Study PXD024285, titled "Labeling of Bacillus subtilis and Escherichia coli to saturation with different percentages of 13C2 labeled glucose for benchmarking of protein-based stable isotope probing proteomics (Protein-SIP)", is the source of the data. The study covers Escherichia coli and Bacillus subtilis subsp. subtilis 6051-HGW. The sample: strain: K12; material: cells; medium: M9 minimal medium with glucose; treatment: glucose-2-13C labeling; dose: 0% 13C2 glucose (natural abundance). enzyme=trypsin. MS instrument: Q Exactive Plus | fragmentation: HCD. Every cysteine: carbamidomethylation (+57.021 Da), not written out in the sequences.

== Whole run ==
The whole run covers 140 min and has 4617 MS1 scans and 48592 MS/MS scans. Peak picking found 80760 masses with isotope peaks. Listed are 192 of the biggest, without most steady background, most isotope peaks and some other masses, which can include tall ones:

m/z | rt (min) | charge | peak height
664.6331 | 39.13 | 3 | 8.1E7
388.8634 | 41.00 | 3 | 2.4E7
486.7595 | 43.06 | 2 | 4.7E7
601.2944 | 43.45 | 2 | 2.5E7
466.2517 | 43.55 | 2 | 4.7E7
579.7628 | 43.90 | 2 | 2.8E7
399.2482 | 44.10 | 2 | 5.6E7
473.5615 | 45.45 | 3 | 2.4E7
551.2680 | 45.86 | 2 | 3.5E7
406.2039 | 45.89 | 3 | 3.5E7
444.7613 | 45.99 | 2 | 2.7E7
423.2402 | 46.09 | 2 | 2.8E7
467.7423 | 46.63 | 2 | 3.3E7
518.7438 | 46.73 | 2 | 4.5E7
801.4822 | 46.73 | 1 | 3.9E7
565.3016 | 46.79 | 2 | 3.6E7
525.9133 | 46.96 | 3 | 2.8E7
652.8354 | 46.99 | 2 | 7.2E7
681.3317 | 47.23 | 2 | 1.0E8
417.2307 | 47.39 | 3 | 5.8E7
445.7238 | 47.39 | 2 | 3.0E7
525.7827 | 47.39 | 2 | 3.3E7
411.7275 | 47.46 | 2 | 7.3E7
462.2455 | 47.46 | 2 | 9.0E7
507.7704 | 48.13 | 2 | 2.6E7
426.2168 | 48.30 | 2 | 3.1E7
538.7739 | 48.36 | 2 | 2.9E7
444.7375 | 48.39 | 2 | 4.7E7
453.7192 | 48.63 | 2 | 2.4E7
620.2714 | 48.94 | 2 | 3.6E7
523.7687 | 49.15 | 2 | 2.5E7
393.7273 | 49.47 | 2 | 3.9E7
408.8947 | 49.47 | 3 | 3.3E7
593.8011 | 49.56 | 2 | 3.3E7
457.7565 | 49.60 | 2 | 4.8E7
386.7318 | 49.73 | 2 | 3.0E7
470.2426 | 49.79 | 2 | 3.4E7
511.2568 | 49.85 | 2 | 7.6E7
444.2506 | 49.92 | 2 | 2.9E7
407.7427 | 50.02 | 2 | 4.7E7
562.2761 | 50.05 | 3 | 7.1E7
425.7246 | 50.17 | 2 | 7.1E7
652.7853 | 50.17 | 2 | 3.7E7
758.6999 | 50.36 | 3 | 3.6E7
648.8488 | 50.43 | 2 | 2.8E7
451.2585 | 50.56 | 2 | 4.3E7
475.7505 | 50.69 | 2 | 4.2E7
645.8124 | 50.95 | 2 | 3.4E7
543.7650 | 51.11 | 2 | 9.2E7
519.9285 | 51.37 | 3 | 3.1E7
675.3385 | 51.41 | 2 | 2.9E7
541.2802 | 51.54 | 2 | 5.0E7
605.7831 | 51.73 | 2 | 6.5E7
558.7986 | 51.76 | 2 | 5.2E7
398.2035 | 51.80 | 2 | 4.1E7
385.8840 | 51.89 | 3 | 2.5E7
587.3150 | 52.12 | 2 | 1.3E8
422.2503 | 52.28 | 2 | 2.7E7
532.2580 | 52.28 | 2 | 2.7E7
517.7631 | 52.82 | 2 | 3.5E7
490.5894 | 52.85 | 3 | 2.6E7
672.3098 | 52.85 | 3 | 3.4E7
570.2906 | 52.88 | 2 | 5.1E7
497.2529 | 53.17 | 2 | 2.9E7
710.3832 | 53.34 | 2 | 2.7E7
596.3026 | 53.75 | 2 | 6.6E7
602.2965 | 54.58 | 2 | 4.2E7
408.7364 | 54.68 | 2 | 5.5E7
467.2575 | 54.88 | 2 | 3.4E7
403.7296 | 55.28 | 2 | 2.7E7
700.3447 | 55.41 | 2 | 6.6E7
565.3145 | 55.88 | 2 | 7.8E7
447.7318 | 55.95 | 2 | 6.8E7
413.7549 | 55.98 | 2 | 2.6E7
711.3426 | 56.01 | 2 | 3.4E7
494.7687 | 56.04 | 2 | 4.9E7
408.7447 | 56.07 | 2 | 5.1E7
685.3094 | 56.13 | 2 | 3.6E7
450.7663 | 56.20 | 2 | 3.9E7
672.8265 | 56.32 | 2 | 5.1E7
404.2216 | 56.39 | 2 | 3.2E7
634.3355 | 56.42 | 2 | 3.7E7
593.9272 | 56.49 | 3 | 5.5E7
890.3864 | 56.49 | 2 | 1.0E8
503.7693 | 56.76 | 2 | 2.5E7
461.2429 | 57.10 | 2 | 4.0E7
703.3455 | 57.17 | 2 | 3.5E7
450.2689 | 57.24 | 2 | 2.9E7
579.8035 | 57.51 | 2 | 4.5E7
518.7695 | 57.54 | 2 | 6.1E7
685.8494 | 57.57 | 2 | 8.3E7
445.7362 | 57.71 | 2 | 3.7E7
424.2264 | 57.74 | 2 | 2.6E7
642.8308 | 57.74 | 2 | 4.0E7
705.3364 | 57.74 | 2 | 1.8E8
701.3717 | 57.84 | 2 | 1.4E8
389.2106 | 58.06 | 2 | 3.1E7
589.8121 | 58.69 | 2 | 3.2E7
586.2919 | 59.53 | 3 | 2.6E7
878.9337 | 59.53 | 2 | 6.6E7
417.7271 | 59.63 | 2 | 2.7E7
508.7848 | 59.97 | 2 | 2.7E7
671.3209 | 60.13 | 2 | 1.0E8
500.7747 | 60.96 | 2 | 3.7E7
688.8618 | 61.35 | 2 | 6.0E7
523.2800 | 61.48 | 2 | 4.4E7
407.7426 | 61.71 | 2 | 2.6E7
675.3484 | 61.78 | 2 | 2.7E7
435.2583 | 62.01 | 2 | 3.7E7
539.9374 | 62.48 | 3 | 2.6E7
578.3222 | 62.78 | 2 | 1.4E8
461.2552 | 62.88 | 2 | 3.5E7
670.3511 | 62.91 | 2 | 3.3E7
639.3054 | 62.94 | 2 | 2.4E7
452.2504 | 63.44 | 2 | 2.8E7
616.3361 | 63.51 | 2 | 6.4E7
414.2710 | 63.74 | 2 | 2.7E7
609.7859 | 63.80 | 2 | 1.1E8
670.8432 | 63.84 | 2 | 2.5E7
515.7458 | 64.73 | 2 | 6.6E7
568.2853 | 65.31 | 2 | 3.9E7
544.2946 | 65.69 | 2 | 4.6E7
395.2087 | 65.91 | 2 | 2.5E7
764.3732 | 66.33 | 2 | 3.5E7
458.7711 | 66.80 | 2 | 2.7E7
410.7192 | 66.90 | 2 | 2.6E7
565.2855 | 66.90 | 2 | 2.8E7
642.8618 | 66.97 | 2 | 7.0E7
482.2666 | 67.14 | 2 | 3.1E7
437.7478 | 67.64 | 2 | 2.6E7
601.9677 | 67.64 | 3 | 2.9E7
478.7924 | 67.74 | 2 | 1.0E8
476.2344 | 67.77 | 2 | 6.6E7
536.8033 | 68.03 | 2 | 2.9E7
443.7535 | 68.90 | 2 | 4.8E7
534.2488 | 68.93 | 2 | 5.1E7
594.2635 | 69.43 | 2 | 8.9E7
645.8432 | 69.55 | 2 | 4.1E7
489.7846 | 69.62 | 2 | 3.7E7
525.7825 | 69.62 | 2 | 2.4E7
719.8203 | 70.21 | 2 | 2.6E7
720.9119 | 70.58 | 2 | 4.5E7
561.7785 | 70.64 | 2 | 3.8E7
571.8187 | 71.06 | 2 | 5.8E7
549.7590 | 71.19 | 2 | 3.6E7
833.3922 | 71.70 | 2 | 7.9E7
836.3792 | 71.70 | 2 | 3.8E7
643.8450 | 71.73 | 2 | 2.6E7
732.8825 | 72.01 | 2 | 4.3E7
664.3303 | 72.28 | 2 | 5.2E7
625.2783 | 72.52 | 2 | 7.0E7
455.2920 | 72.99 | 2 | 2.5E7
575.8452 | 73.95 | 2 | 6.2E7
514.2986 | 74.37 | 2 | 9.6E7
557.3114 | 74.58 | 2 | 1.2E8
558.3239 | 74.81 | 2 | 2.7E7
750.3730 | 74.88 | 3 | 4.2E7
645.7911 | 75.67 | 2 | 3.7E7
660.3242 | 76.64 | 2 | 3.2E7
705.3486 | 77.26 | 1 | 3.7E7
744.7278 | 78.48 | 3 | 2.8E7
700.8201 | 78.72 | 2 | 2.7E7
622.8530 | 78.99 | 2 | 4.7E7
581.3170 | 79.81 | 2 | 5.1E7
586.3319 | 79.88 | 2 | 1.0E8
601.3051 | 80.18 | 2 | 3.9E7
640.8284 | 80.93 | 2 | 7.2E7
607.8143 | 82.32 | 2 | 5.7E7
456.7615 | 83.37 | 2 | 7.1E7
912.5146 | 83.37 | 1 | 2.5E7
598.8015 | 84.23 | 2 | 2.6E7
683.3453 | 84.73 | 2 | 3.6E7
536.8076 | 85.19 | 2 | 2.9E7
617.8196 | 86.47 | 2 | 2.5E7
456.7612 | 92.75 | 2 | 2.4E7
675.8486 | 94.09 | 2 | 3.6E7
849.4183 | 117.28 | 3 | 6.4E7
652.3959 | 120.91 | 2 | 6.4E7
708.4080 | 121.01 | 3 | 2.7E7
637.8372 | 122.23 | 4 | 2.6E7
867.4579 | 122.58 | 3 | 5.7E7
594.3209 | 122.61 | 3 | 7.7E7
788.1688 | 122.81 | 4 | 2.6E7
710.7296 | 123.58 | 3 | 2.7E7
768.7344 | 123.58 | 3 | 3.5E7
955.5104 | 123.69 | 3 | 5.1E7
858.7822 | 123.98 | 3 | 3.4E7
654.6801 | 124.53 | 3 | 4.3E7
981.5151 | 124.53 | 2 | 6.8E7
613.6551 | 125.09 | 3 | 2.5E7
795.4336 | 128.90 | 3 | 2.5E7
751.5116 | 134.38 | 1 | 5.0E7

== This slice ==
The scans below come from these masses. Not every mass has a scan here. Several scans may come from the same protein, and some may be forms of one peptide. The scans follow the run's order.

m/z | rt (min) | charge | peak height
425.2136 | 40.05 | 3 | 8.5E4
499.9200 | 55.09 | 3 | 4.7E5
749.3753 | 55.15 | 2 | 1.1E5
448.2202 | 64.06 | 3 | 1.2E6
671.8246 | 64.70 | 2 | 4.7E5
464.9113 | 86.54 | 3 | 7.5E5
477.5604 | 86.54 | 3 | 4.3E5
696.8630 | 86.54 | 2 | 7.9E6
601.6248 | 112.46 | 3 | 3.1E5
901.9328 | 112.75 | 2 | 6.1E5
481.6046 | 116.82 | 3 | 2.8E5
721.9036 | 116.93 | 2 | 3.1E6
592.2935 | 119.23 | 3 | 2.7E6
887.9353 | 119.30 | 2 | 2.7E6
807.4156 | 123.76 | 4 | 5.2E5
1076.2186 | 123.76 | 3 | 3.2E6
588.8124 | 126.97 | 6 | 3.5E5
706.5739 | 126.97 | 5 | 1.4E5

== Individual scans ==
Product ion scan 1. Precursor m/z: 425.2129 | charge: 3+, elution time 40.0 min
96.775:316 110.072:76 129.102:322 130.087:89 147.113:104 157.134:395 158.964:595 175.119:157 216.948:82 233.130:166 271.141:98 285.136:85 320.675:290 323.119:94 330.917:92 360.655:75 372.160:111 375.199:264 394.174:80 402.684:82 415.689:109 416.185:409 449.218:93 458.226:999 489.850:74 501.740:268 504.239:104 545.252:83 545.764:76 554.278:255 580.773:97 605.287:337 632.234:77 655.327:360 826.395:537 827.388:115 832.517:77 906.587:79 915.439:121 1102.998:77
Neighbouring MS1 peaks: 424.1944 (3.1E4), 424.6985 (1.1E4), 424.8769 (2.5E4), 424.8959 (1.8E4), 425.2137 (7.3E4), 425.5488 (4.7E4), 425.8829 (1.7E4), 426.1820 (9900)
Peptide: IASSPYTHNQR 0.99
Protein: Ion-translocating oxidoreductase complex subunit D (rsxD, P58325)
Fragment matches:
  458.23 y7++
  157.13 a2
  655.33 y5
  501.74 y8++
  554.28 y4
  175.12 y1
  915.44 y7
  580.77 y10++
  449.22 y7-H2O++
  545.25 y9++
  110.07 imm. H

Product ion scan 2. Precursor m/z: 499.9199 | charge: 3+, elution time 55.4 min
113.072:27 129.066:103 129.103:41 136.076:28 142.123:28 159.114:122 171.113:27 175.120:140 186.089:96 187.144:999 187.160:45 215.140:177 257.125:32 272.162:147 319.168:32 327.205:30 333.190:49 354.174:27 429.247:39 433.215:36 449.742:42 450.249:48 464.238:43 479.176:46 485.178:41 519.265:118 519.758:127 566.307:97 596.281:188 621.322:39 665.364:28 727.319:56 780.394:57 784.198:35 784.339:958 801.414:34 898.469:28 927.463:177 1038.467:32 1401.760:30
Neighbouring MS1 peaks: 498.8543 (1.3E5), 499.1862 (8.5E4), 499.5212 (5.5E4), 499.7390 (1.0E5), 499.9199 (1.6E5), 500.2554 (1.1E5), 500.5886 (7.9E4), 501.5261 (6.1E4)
Peptide: AGQSVQFDVHQGPK 0.99
Protein: Cold shock-like protein CspD (cspD, P0A970)
Fragment matches:
  927.46 y8
  519.76 y9-NH3++
  519.27 y9-H2O++
  129.07 b2
  566.31 y5
  780.39 y7
  333.19 y6++
  464.24 y8++
  129.10 y1-H2O
  621.32 y11++
  429.25 y4
  257.13 b3
  665.36 y6

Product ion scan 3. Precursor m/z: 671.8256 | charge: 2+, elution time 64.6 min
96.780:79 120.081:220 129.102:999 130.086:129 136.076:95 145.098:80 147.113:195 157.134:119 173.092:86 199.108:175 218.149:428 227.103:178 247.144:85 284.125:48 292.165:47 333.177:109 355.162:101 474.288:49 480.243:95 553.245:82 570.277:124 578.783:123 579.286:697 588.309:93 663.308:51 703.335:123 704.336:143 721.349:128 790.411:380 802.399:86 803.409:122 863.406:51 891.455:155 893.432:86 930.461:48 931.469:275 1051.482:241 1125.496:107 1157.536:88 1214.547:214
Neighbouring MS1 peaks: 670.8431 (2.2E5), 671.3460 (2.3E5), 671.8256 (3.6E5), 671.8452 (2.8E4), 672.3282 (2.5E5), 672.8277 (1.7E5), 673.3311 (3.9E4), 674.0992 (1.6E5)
Peptide: KYCTPNVFDAK 0.99
Protein: Phosphoserine aminotransferase (serC, P23721)
Fragment matches:
  129.10 y1-H2O
  218.15 y2
  790.41 y7
  1051.48 y9
  120.08 imm. F
  1214.55 y10
  147.11 y1
  891.46 y8
  130.09 y1-NH3
  333.18 y3
  1125.50 b9
  480.24 y4
  136.08 imm. Y
  553.25 b4
  863.41 b7
  663.31 p-NH3++
  292.17 b2

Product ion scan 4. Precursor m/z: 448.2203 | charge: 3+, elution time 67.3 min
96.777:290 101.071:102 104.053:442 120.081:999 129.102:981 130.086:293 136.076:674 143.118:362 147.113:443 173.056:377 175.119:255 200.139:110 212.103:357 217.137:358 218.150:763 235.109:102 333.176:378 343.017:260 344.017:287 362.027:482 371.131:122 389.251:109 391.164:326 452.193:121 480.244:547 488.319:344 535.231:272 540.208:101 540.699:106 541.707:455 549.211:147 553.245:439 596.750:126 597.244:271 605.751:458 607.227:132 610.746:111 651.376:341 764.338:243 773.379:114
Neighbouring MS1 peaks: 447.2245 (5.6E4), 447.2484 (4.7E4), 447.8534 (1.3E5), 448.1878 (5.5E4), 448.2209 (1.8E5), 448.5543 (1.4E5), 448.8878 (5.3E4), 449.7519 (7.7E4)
The same neutral mass as scan 3, at another charge, but 3 min later. Shared peaks include that scan's b4, y1, y2, y3 and y4.
Peptide: KYCTPNVFDAK 0.99
Protein: Phosphoserine aminotransferase (serC, P23721)
Fragment matches:
  120.08 imm. F
  129.10 y1-H2O
  218.15 y2
  136.08 imm. Y
  480.24 y4
  147.11 y1
  553.25 b4
  333.18 y3
  212.10 internal PN
  130.09 y1-NH3
  535.23 b4-H2O
  764.34 b6
  452.19 b3
  773.38 y7-NH3
  200.14 y2-H2O

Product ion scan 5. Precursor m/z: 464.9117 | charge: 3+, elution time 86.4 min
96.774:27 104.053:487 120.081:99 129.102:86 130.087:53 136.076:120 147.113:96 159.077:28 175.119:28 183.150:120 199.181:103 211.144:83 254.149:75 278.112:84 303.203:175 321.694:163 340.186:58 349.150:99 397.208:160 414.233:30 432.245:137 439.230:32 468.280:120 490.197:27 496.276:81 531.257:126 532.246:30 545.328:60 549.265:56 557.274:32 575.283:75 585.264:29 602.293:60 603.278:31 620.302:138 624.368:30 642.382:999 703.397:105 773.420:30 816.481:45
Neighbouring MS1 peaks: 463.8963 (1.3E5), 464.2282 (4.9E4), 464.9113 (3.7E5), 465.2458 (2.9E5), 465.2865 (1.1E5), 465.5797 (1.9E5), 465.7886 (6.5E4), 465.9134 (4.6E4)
Peptide: ASIYNAMPLEGVK 0.99
Protein: Phosphoserine aminotransferase (serC, P23721)
Fragment matches:
  642.38 y6
  104.05 imm. M
  303.20 y3
  321.69 y6++
  397.21 internal PLEG
  620.30 b6
  432.25 y4
  531.26 b5-H2O
  183.15 internal PL-CO
  136.08 imm. Y
  349.15 internal YNA
  147.11 y1
  129.10 y1-H2O
  278.11 internal YN
  211.14 internal PL
  496.28 internal PLEGV
  254.15 b3-H2O
  602.29 b6-H2O
  545.33 y5
  340.19 internal PLE
  549.27 b5
  130.09 y1-NH3
  603.28 b6-NH3
  624.37 y6-H2O
  773.42 y7
  414.23 y4-H2O
  159.08 b2

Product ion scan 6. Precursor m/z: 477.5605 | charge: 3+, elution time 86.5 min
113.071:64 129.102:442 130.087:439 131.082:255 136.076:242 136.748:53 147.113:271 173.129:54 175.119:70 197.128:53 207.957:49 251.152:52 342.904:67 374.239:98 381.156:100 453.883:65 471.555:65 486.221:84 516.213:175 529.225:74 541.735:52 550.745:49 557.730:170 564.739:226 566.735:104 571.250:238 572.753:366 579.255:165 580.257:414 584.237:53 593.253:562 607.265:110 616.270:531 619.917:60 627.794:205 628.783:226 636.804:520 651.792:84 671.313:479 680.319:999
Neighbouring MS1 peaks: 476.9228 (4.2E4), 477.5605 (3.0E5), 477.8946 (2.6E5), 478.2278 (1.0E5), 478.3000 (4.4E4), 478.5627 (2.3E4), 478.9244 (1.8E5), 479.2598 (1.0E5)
Peptide: ASIYNAMPLEGVK, carrying a calcium ion in place of two protons (+37.947 Da) at an undetermined site 0.40
Protein: Phosphoserine aminotransferase (serC, P23721), if the peptide is right
Fragment matches:
  680.32 y6
  636.80 y11++
  671.31 y12-H2O++
  129.10 y1-H2O
  130.09 y1-NH3
  580.26 y10++
  147.11 y1
  131.08 a2
  136.08 imm. Y
  571.25 y10-H2O++
  627.79 y11-H2O++
  471.56 p-H2O+++
  453.88 y12+++

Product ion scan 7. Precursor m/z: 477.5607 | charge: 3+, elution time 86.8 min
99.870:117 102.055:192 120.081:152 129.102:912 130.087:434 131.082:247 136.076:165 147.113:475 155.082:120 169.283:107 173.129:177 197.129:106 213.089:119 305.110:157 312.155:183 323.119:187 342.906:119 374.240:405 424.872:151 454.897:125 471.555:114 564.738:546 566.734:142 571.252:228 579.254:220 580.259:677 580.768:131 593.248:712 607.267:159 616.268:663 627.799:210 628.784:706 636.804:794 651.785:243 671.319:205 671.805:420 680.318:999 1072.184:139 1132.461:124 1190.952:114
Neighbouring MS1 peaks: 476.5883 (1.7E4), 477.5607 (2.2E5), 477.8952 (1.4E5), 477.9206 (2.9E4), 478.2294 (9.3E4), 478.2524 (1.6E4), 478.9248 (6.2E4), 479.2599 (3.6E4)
Peptide: ASIYNAMPLEGVK with a calcium ion in place of two protons (+37.947 Da) (unlocalised) 0.40
Protein: Phosphoserine aminotransferase (serC, P23721), if the peptide is right
Fragment matches:
  680.32 y6
  129.10 y1-H2O
  636.80 y11++
  580.26 y10++
  147.11 y1
  130.09 y1-NH3
  671.81 y12-NH3++
  131.08 a2
  571.25 y10-H2O++
  627.80 y11-H2O++
  671.32 y12-H2O++
  136.08 imm. Y
  424.87 y11+++
  471.56 p-H2O+++

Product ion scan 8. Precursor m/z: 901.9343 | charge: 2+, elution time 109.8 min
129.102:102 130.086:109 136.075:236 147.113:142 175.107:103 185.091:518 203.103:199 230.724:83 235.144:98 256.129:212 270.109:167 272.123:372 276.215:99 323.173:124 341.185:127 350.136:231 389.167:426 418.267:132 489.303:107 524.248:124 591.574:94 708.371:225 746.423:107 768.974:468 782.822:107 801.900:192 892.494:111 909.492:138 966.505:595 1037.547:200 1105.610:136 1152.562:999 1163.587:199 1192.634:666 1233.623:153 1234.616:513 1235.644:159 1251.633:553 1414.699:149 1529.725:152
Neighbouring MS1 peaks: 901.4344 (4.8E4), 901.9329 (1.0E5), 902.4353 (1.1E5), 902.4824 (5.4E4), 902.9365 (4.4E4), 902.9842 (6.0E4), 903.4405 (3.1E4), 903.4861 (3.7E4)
Peptide: TTADYVDAGYWAASAIK 0.99
Protein: Phosphoserine aminotransferase (serC, P23721)
Fragment matches:
  1152.56 y11
  966.51 y9
  1251.63 y12
  185.09 b2-H2O
  1234.62 y12-NH3
  389.17 b4
  136.08 imm. Y
  350.14 internal ADY
  256.13 b3-H2O
  1037.55 y10
  203.10 b2
  1233.62 y12-H2O
  1529.73 y14
  1414.70 y13
  147.11 y1
  418.27 y4
  130.09 y1-NH3
  489.30 y5
  746.42 y7
  175.11 a2
  129.10 y1-H2O
Likely interfering peptide: EAAIQVSNVAIFNAATGK/2 at m/z 902.48, with b3 272.12, y7 708.37, y9 892.49, y12 1192.63

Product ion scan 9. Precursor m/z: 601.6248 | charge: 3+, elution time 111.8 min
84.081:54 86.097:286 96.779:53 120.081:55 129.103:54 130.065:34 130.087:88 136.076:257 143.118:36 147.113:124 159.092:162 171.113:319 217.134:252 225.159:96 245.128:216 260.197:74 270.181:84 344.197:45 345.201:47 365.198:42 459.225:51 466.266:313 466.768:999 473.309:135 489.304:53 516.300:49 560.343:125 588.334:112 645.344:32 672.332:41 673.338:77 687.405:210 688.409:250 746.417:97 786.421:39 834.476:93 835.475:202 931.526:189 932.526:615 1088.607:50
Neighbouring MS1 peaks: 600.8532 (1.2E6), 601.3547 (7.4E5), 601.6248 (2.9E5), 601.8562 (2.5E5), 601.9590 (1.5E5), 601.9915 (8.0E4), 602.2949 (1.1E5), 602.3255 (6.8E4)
The same neutral mass as scan 8, at another charge, but 2 min later. Shared peaks include that scan's y1, y5 and y7.
Peptide: TTADYVDAGYWAASAIK 0.90
Protein: Phosphoserine aminotransferase (serC, P23721)
Fragment matches:
  86.10 imm. L/I
  136.08 imm. Y
  159.09 imm. W
  560.34 y6
  147.11 y1
  746.42 y7
  130.09 y1-NH3
  260.20 y2
  84.08 imm. K-NH3
  129.10 y1-H2O
  489.30 y5
  365.20 y7-NH3++
Likely interfering peptide: IGVPFVDGGVIK/2 at m/z 600.85, with b2 171.11, b3 270.18, y5 473.31, y6 588.33, y7 687.41, y8 834.48, y9 931.53

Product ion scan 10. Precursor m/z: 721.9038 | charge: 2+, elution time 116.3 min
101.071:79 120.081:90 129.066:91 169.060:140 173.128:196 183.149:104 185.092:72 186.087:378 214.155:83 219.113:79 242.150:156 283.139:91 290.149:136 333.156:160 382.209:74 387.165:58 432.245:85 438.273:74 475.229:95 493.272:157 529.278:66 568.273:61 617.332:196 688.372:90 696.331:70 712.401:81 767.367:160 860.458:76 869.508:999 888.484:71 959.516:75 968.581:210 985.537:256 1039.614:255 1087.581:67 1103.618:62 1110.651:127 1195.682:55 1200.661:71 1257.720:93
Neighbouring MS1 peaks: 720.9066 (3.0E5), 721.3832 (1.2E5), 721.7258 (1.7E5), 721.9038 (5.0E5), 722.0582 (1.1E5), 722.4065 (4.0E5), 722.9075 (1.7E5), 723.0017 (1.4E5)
Peptide: GQFAAVPLNILGDK 0.90
Protein: Phosphoserine aminotransferase (serC, P23721)
Fragment matches:
  869.51 y8
  186.09 b2
  1039.61 y10
  968.58 y9
  333.16 b3
  242.15 internal AAV
  169.06 b2-NH3
  290.15 internal FAA
  1110.65 y11
  475.23 b5
  1257.72 y12
  120.08 imm. F
  432.25 y4
  101.07 imm. Q
  219.11 internal FA
  438.27 internal PLNI
  387.17 b4-NH3

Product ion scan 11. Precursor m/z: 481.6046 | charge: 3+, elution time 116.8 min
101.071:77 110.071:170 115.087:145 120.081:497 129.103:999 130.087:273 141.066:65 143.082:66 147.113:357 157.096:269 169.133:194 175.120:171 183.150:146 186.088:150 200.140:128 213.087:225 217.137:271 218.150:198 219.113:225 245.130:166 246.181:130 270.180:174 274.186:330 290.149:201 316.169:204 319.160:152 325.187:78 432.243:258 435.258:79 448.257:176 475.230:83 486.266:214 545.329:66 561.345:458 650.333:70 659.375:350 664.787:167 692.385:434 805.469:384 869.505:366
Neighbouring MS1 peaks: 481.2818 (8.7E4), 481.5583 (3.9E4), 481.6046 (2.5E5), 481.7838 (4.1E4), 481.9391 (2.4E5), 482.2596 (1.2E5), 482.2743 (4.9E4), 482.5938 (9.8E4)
Same neutral mass as scan 10, in a different charge state. Shared peaks include scan 10's b2, b5, y4 and y8.
Peptide: GQFAAVPLNILGDK 0.99
Protein: Phosphoserine aminotransferase (serC, P23721)
Fragment matches:
  129.10 y1-H2O
  120.08 imm. F
  869.51 y8
  147.11 y1
  659.38 y6
  130.09 y1-NH3
  432.24 y4
  290.15 internal FAA
  319.16 y3
  186.09 b2
  475.23 b5
  435.26 y8++
  325.19 internal PLN
  101.07 imm. Q
  545.33 y5

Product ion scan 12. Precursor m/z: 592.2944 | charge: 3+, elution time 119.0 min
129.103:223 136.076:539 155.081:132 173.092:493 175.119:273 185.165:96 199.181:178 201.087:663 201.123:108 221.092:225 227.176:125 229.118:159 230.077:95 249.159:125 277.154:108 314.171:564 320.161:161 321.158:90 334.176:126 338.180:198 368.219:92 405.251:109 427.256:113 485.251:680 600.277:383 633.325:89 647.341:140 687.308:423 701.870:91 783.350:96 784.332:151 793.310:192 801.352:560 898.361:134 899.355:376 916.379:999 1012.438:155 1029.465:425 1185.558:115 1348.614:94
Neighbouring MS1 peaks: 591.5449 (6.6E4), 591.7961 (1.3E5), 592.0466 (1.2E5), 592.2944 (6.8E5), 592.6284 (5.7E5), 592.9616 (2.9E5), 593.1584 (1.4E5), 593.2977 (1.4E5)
Peptide: AELLYGVIDNSDFYR 0.99
Protein: Phosphoserine aminotransferase (serC, P23721)
Fragment matches:
  916.38 y7
  485.25 y3
  201.09 b2
  314.17 b3
  801.35 y6
  136.08 imm. Y
  173.09 a2
  1029.47 y8
  687.31 y5
  600.28 y4
  899.36 y7-NH3
  175.12 y1
  221.09 internal YG
  338.18 y2
  199.18 internal LL-CO
  320.16 internal YGV
  229.12 internal ID
  1012.44 y8-NH3
  784.33 y6-NH3
  647.34 b6
  898.36 y7-H2O
  334.18 internal LYG
  227.18 internal LL
  249.16 internal LY-CO
  1185.56 y10
  427.26 b4
  201.12 internal ID-CO
  277.15 internal LY
  230.08 internal DN
  1348.61 y11
  321.16 y2-NH3

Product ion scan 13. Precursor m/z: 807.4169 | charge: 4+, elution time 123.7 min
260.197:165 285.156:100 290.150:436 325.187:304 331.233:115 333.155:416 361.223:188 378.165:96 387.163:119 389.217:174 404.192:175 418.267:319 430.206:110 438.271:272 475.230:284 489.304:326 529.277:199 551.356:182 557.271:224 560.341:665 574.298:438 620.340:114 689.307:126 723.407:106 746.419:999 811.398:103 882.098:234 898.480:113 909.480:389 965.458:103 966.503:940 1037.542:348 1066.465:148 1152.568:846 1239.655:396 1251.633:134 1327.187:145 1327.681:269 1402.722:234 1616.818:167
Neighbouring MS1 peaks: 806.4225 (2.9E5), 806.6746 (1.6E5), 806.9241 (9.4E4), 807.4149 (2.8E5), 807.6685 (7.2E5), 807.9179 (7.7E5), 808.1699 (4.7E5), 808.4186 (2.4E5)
Compared with scan 8, this peptide measures about 1423.78 Da heavier. The peaks in common include that scan's y4, y5, y7, y9, y10, y11 and y12.
Peptide: GQFAAVPLNILGDKTTADYVDAGYWAASAIK 0.99
Protein: Phosphoserine aminotransferase (serC, P23721)
Fragment matches:
  746.42 y7
  966.50 y9
  1152.57 y11
  560.34 y6
  574.30 b6
  290.15 internal FAA
  333.16 b3
  909.48 y8
  1037.54 y10
  489.30 y5
  418.27 y4
  325.19 internal PLN
  475.23 b5
  438.27 internal PLNI
  1327.68 y25++ M+1
  557.27 b6-NH3
  551.36 internal PLNIL
  404.19 b4
  389.22 internal FAAV
  260.20 y2
  1327.19 y25++
  1251.63 y12
  387.16 b4-NH3
  331.23 y3
  898.48 b9
  378.17 internal DYV

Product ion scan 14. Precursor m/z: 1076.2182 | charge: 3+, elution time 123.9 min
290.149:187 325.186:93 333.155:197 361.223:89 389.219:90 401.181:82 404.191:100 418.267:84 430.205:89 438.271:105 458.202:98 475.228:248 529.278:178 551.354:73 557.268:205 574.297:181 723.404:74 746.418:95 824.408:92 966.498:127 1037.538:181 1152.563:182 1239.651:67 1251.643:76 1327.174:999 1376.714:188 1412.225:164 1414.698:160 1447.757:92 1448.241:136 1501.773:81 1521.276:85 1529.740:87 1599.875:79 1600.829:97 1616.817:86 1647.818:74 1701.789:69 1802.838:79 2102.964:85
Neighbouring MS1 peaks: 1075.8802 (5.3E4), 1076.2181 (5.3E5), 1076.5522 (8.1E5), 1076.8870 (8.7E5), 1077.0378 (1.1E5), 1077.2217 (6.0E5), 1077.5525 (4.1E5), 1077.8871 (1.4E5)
The same neutral mass as scan 13, in a different charge state and at about the same time. The peaks in common include scan 13's b6, y4, y7, y9, y10, y11, y12 and y25++.
Peptide: GQFAAVPLNILGDKTTADYVDAGYWAASAIK 0.99
Protein: Phosphoserine aminotransferase (serC, P23721)
Fragment matches:
  1327.17 y25++
  475.23 b5
  557.27 b6-NH3
  333.16 b3
  1376.71 y26++
  290.15 internal FAA
  1152.56 y11
  1037.54 y10
  574.30 b6
  1412.23 y27++
  1414.70 y13
  966.50 y9
  438.27 internal PLNI
  404.19 b4
  458.20 b5-NH3
  746.42 y7
  325.19 internal PLN
  1447.76 y28++
  389.22 internal FAAV
  1529.74 y14
  1521.28 y29++
  418.27 y4
  1802.84 y17
  1251.64 y12
  551.35 internal PLNIL
  1701.79 y16

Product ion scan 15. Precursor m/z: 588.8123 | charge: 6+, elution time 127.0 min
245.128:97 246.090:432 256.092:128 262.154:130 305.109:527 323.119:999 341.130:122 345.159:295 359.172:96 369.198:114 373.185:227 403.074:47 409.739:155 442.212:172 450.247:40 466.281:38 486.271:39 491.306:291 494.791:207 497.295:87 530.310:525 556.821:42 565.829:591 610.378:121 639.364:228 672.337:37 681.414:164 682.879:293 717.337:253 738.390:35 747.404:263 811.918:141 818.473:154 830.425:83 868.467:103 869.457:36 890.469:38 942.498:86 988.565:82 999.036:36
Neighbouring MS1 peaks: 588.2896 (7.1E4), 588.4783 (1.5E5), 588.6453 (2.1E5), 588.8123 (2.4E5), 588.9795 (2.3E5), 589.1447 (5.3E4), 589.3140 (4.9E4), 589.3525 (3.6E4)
Peptide: MNVPFQLADSALDKLFLEESFAAGLHALKGHR at M+2 0.99
Protein: Phosphoserine aminotransferase (serC, P23721)
Fragment matches:
  565.83 y11++
  530.31 y10++
  246.09 b2
  345.16 b3
  682.88 y13++
  747.40 y14++
  717.34 b6
  639.36 y12++
  373.19 internal PFQ
  494.79 y9++
  442.21 b4
  681.41 y6
  409.74 y7++
  818.47 y7
  811.92 y15++
  610.38 y5
  369.20 y3
  868.47 y16++
  245.13 internal PF
  497.30 y4
  830.43 b7
  486.27 internal PFQL
  466.28 y8++
  672.34 internal PFQLAD
  738.39 y14-H2O++

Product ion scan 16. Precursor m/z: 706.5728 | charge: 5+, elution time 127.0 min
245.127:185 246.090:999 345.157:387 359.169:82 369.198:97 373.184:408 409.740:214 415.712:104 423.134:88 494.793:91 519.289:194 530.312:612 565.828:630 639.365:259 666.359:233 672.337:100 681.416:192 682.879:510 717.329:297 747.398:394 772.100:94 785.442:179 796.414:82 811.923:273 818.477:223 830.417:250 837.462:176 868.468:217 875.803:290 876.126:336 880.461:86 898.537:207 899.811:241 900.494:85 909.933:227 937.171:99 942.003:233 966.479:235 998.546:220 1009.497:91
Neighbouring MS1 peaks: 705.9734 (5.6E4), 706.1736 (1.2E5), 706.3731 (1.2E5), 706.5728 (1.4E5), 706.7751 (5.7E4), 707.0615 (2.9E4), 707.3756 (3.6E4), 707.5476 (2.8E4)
Peptide: MNVPFQLADSALDKLFLEESFAAGLHALKGHR at M+3 0.99
Protein: Phosphoserine aminotransferase (serC, P23721)
Fragment matches:
  246.09 b2
  565.83 y11++
  530.31 y10++
  682.88 y13++
  373.18 internal PFQ
  747.40 y14++
  345.16 b3
  717.33 b6
  875.80 y24+++
  811.92 y15++
  639.37 y12++
  830.42 b7
  942.00 y17++
  818.48 y7
  998.55 y18++
  868.47 y16++
  409.74 y7++
  681.42 y6
  245.13 internal PF
  837.46 y23+++
  672.34 internal PFQLAD
  937.17 y26+++
  369.20 y3
  494.79 y9++

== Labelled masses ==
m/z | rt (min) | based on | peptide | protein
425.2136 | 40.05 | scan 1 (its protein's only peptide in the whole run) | IASSPYTHNQR | rsxD (rests on one peptide)
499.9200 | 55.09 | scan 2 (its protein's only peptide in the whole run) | AGQSVQFDVHQGPK | cspD (rests on one peptide)
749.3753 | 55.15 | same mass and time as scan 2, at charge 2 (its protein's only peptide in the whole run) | AGQSVQFDVHQGPK | cspD (rests on one peptide)
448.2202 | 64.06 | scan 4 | KYCTPNVFDAK | serC
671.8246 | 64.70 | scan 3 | KYCTPNVFDAK | serC
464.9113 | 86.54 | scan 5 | ASIYNAMPLEGVK | serC
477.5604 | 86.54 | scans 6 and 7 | ASIYNAMPLEGVK + a calcium ion in place of two protons (+37.947 Da) (site open) (only a guess) | serC, if the peptide is right
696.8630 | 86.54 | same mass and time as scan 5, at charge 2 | ASIYNAMPLEGVK | serC
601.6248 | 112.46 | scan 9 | TTADYVDAGYWAASAIK | serC
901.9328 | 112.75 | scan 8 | TTADYVDAGYWAASAIK | serC
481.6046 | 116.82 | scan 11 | GQFAAVPLNILGDK | serC
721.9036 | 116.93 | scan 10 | GQFAAVPLNILGDK | serC
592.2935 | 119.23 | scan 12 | AELLYGVIDNSDFYR | serC
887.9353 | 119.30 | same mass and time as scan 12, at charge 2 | AELLYGVIDNSDFYR | serC
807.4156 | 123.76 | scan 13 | GQFAAVPLNILGDKTTADYVDAGYWAASAIK | serC
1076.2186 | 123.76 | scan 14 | GQFAAVPLNILGDKTTADYVDAGYWAASAIK | serC
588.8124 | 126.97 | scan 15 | MNVPFQLADSALDKLFLEESFAAGLHALKGHR at M+2 | serC
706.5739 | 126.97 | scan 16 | MNVPFQLADSALDKLFLEESFAAGLHALKGHR at M+3 | serC

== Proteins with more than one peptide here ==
- Scans 3, 4, 5, 8, 9, 10, 11, 12, 13, 14, 15 and 16: 7 peptides of Phosphoserine aminotransferase (serC, P23721). These scans cover residues 78-108, 112-122, 273-287, 298-329 and 336-348 of its 362 residues. Scans 6 and 7 may belong here too.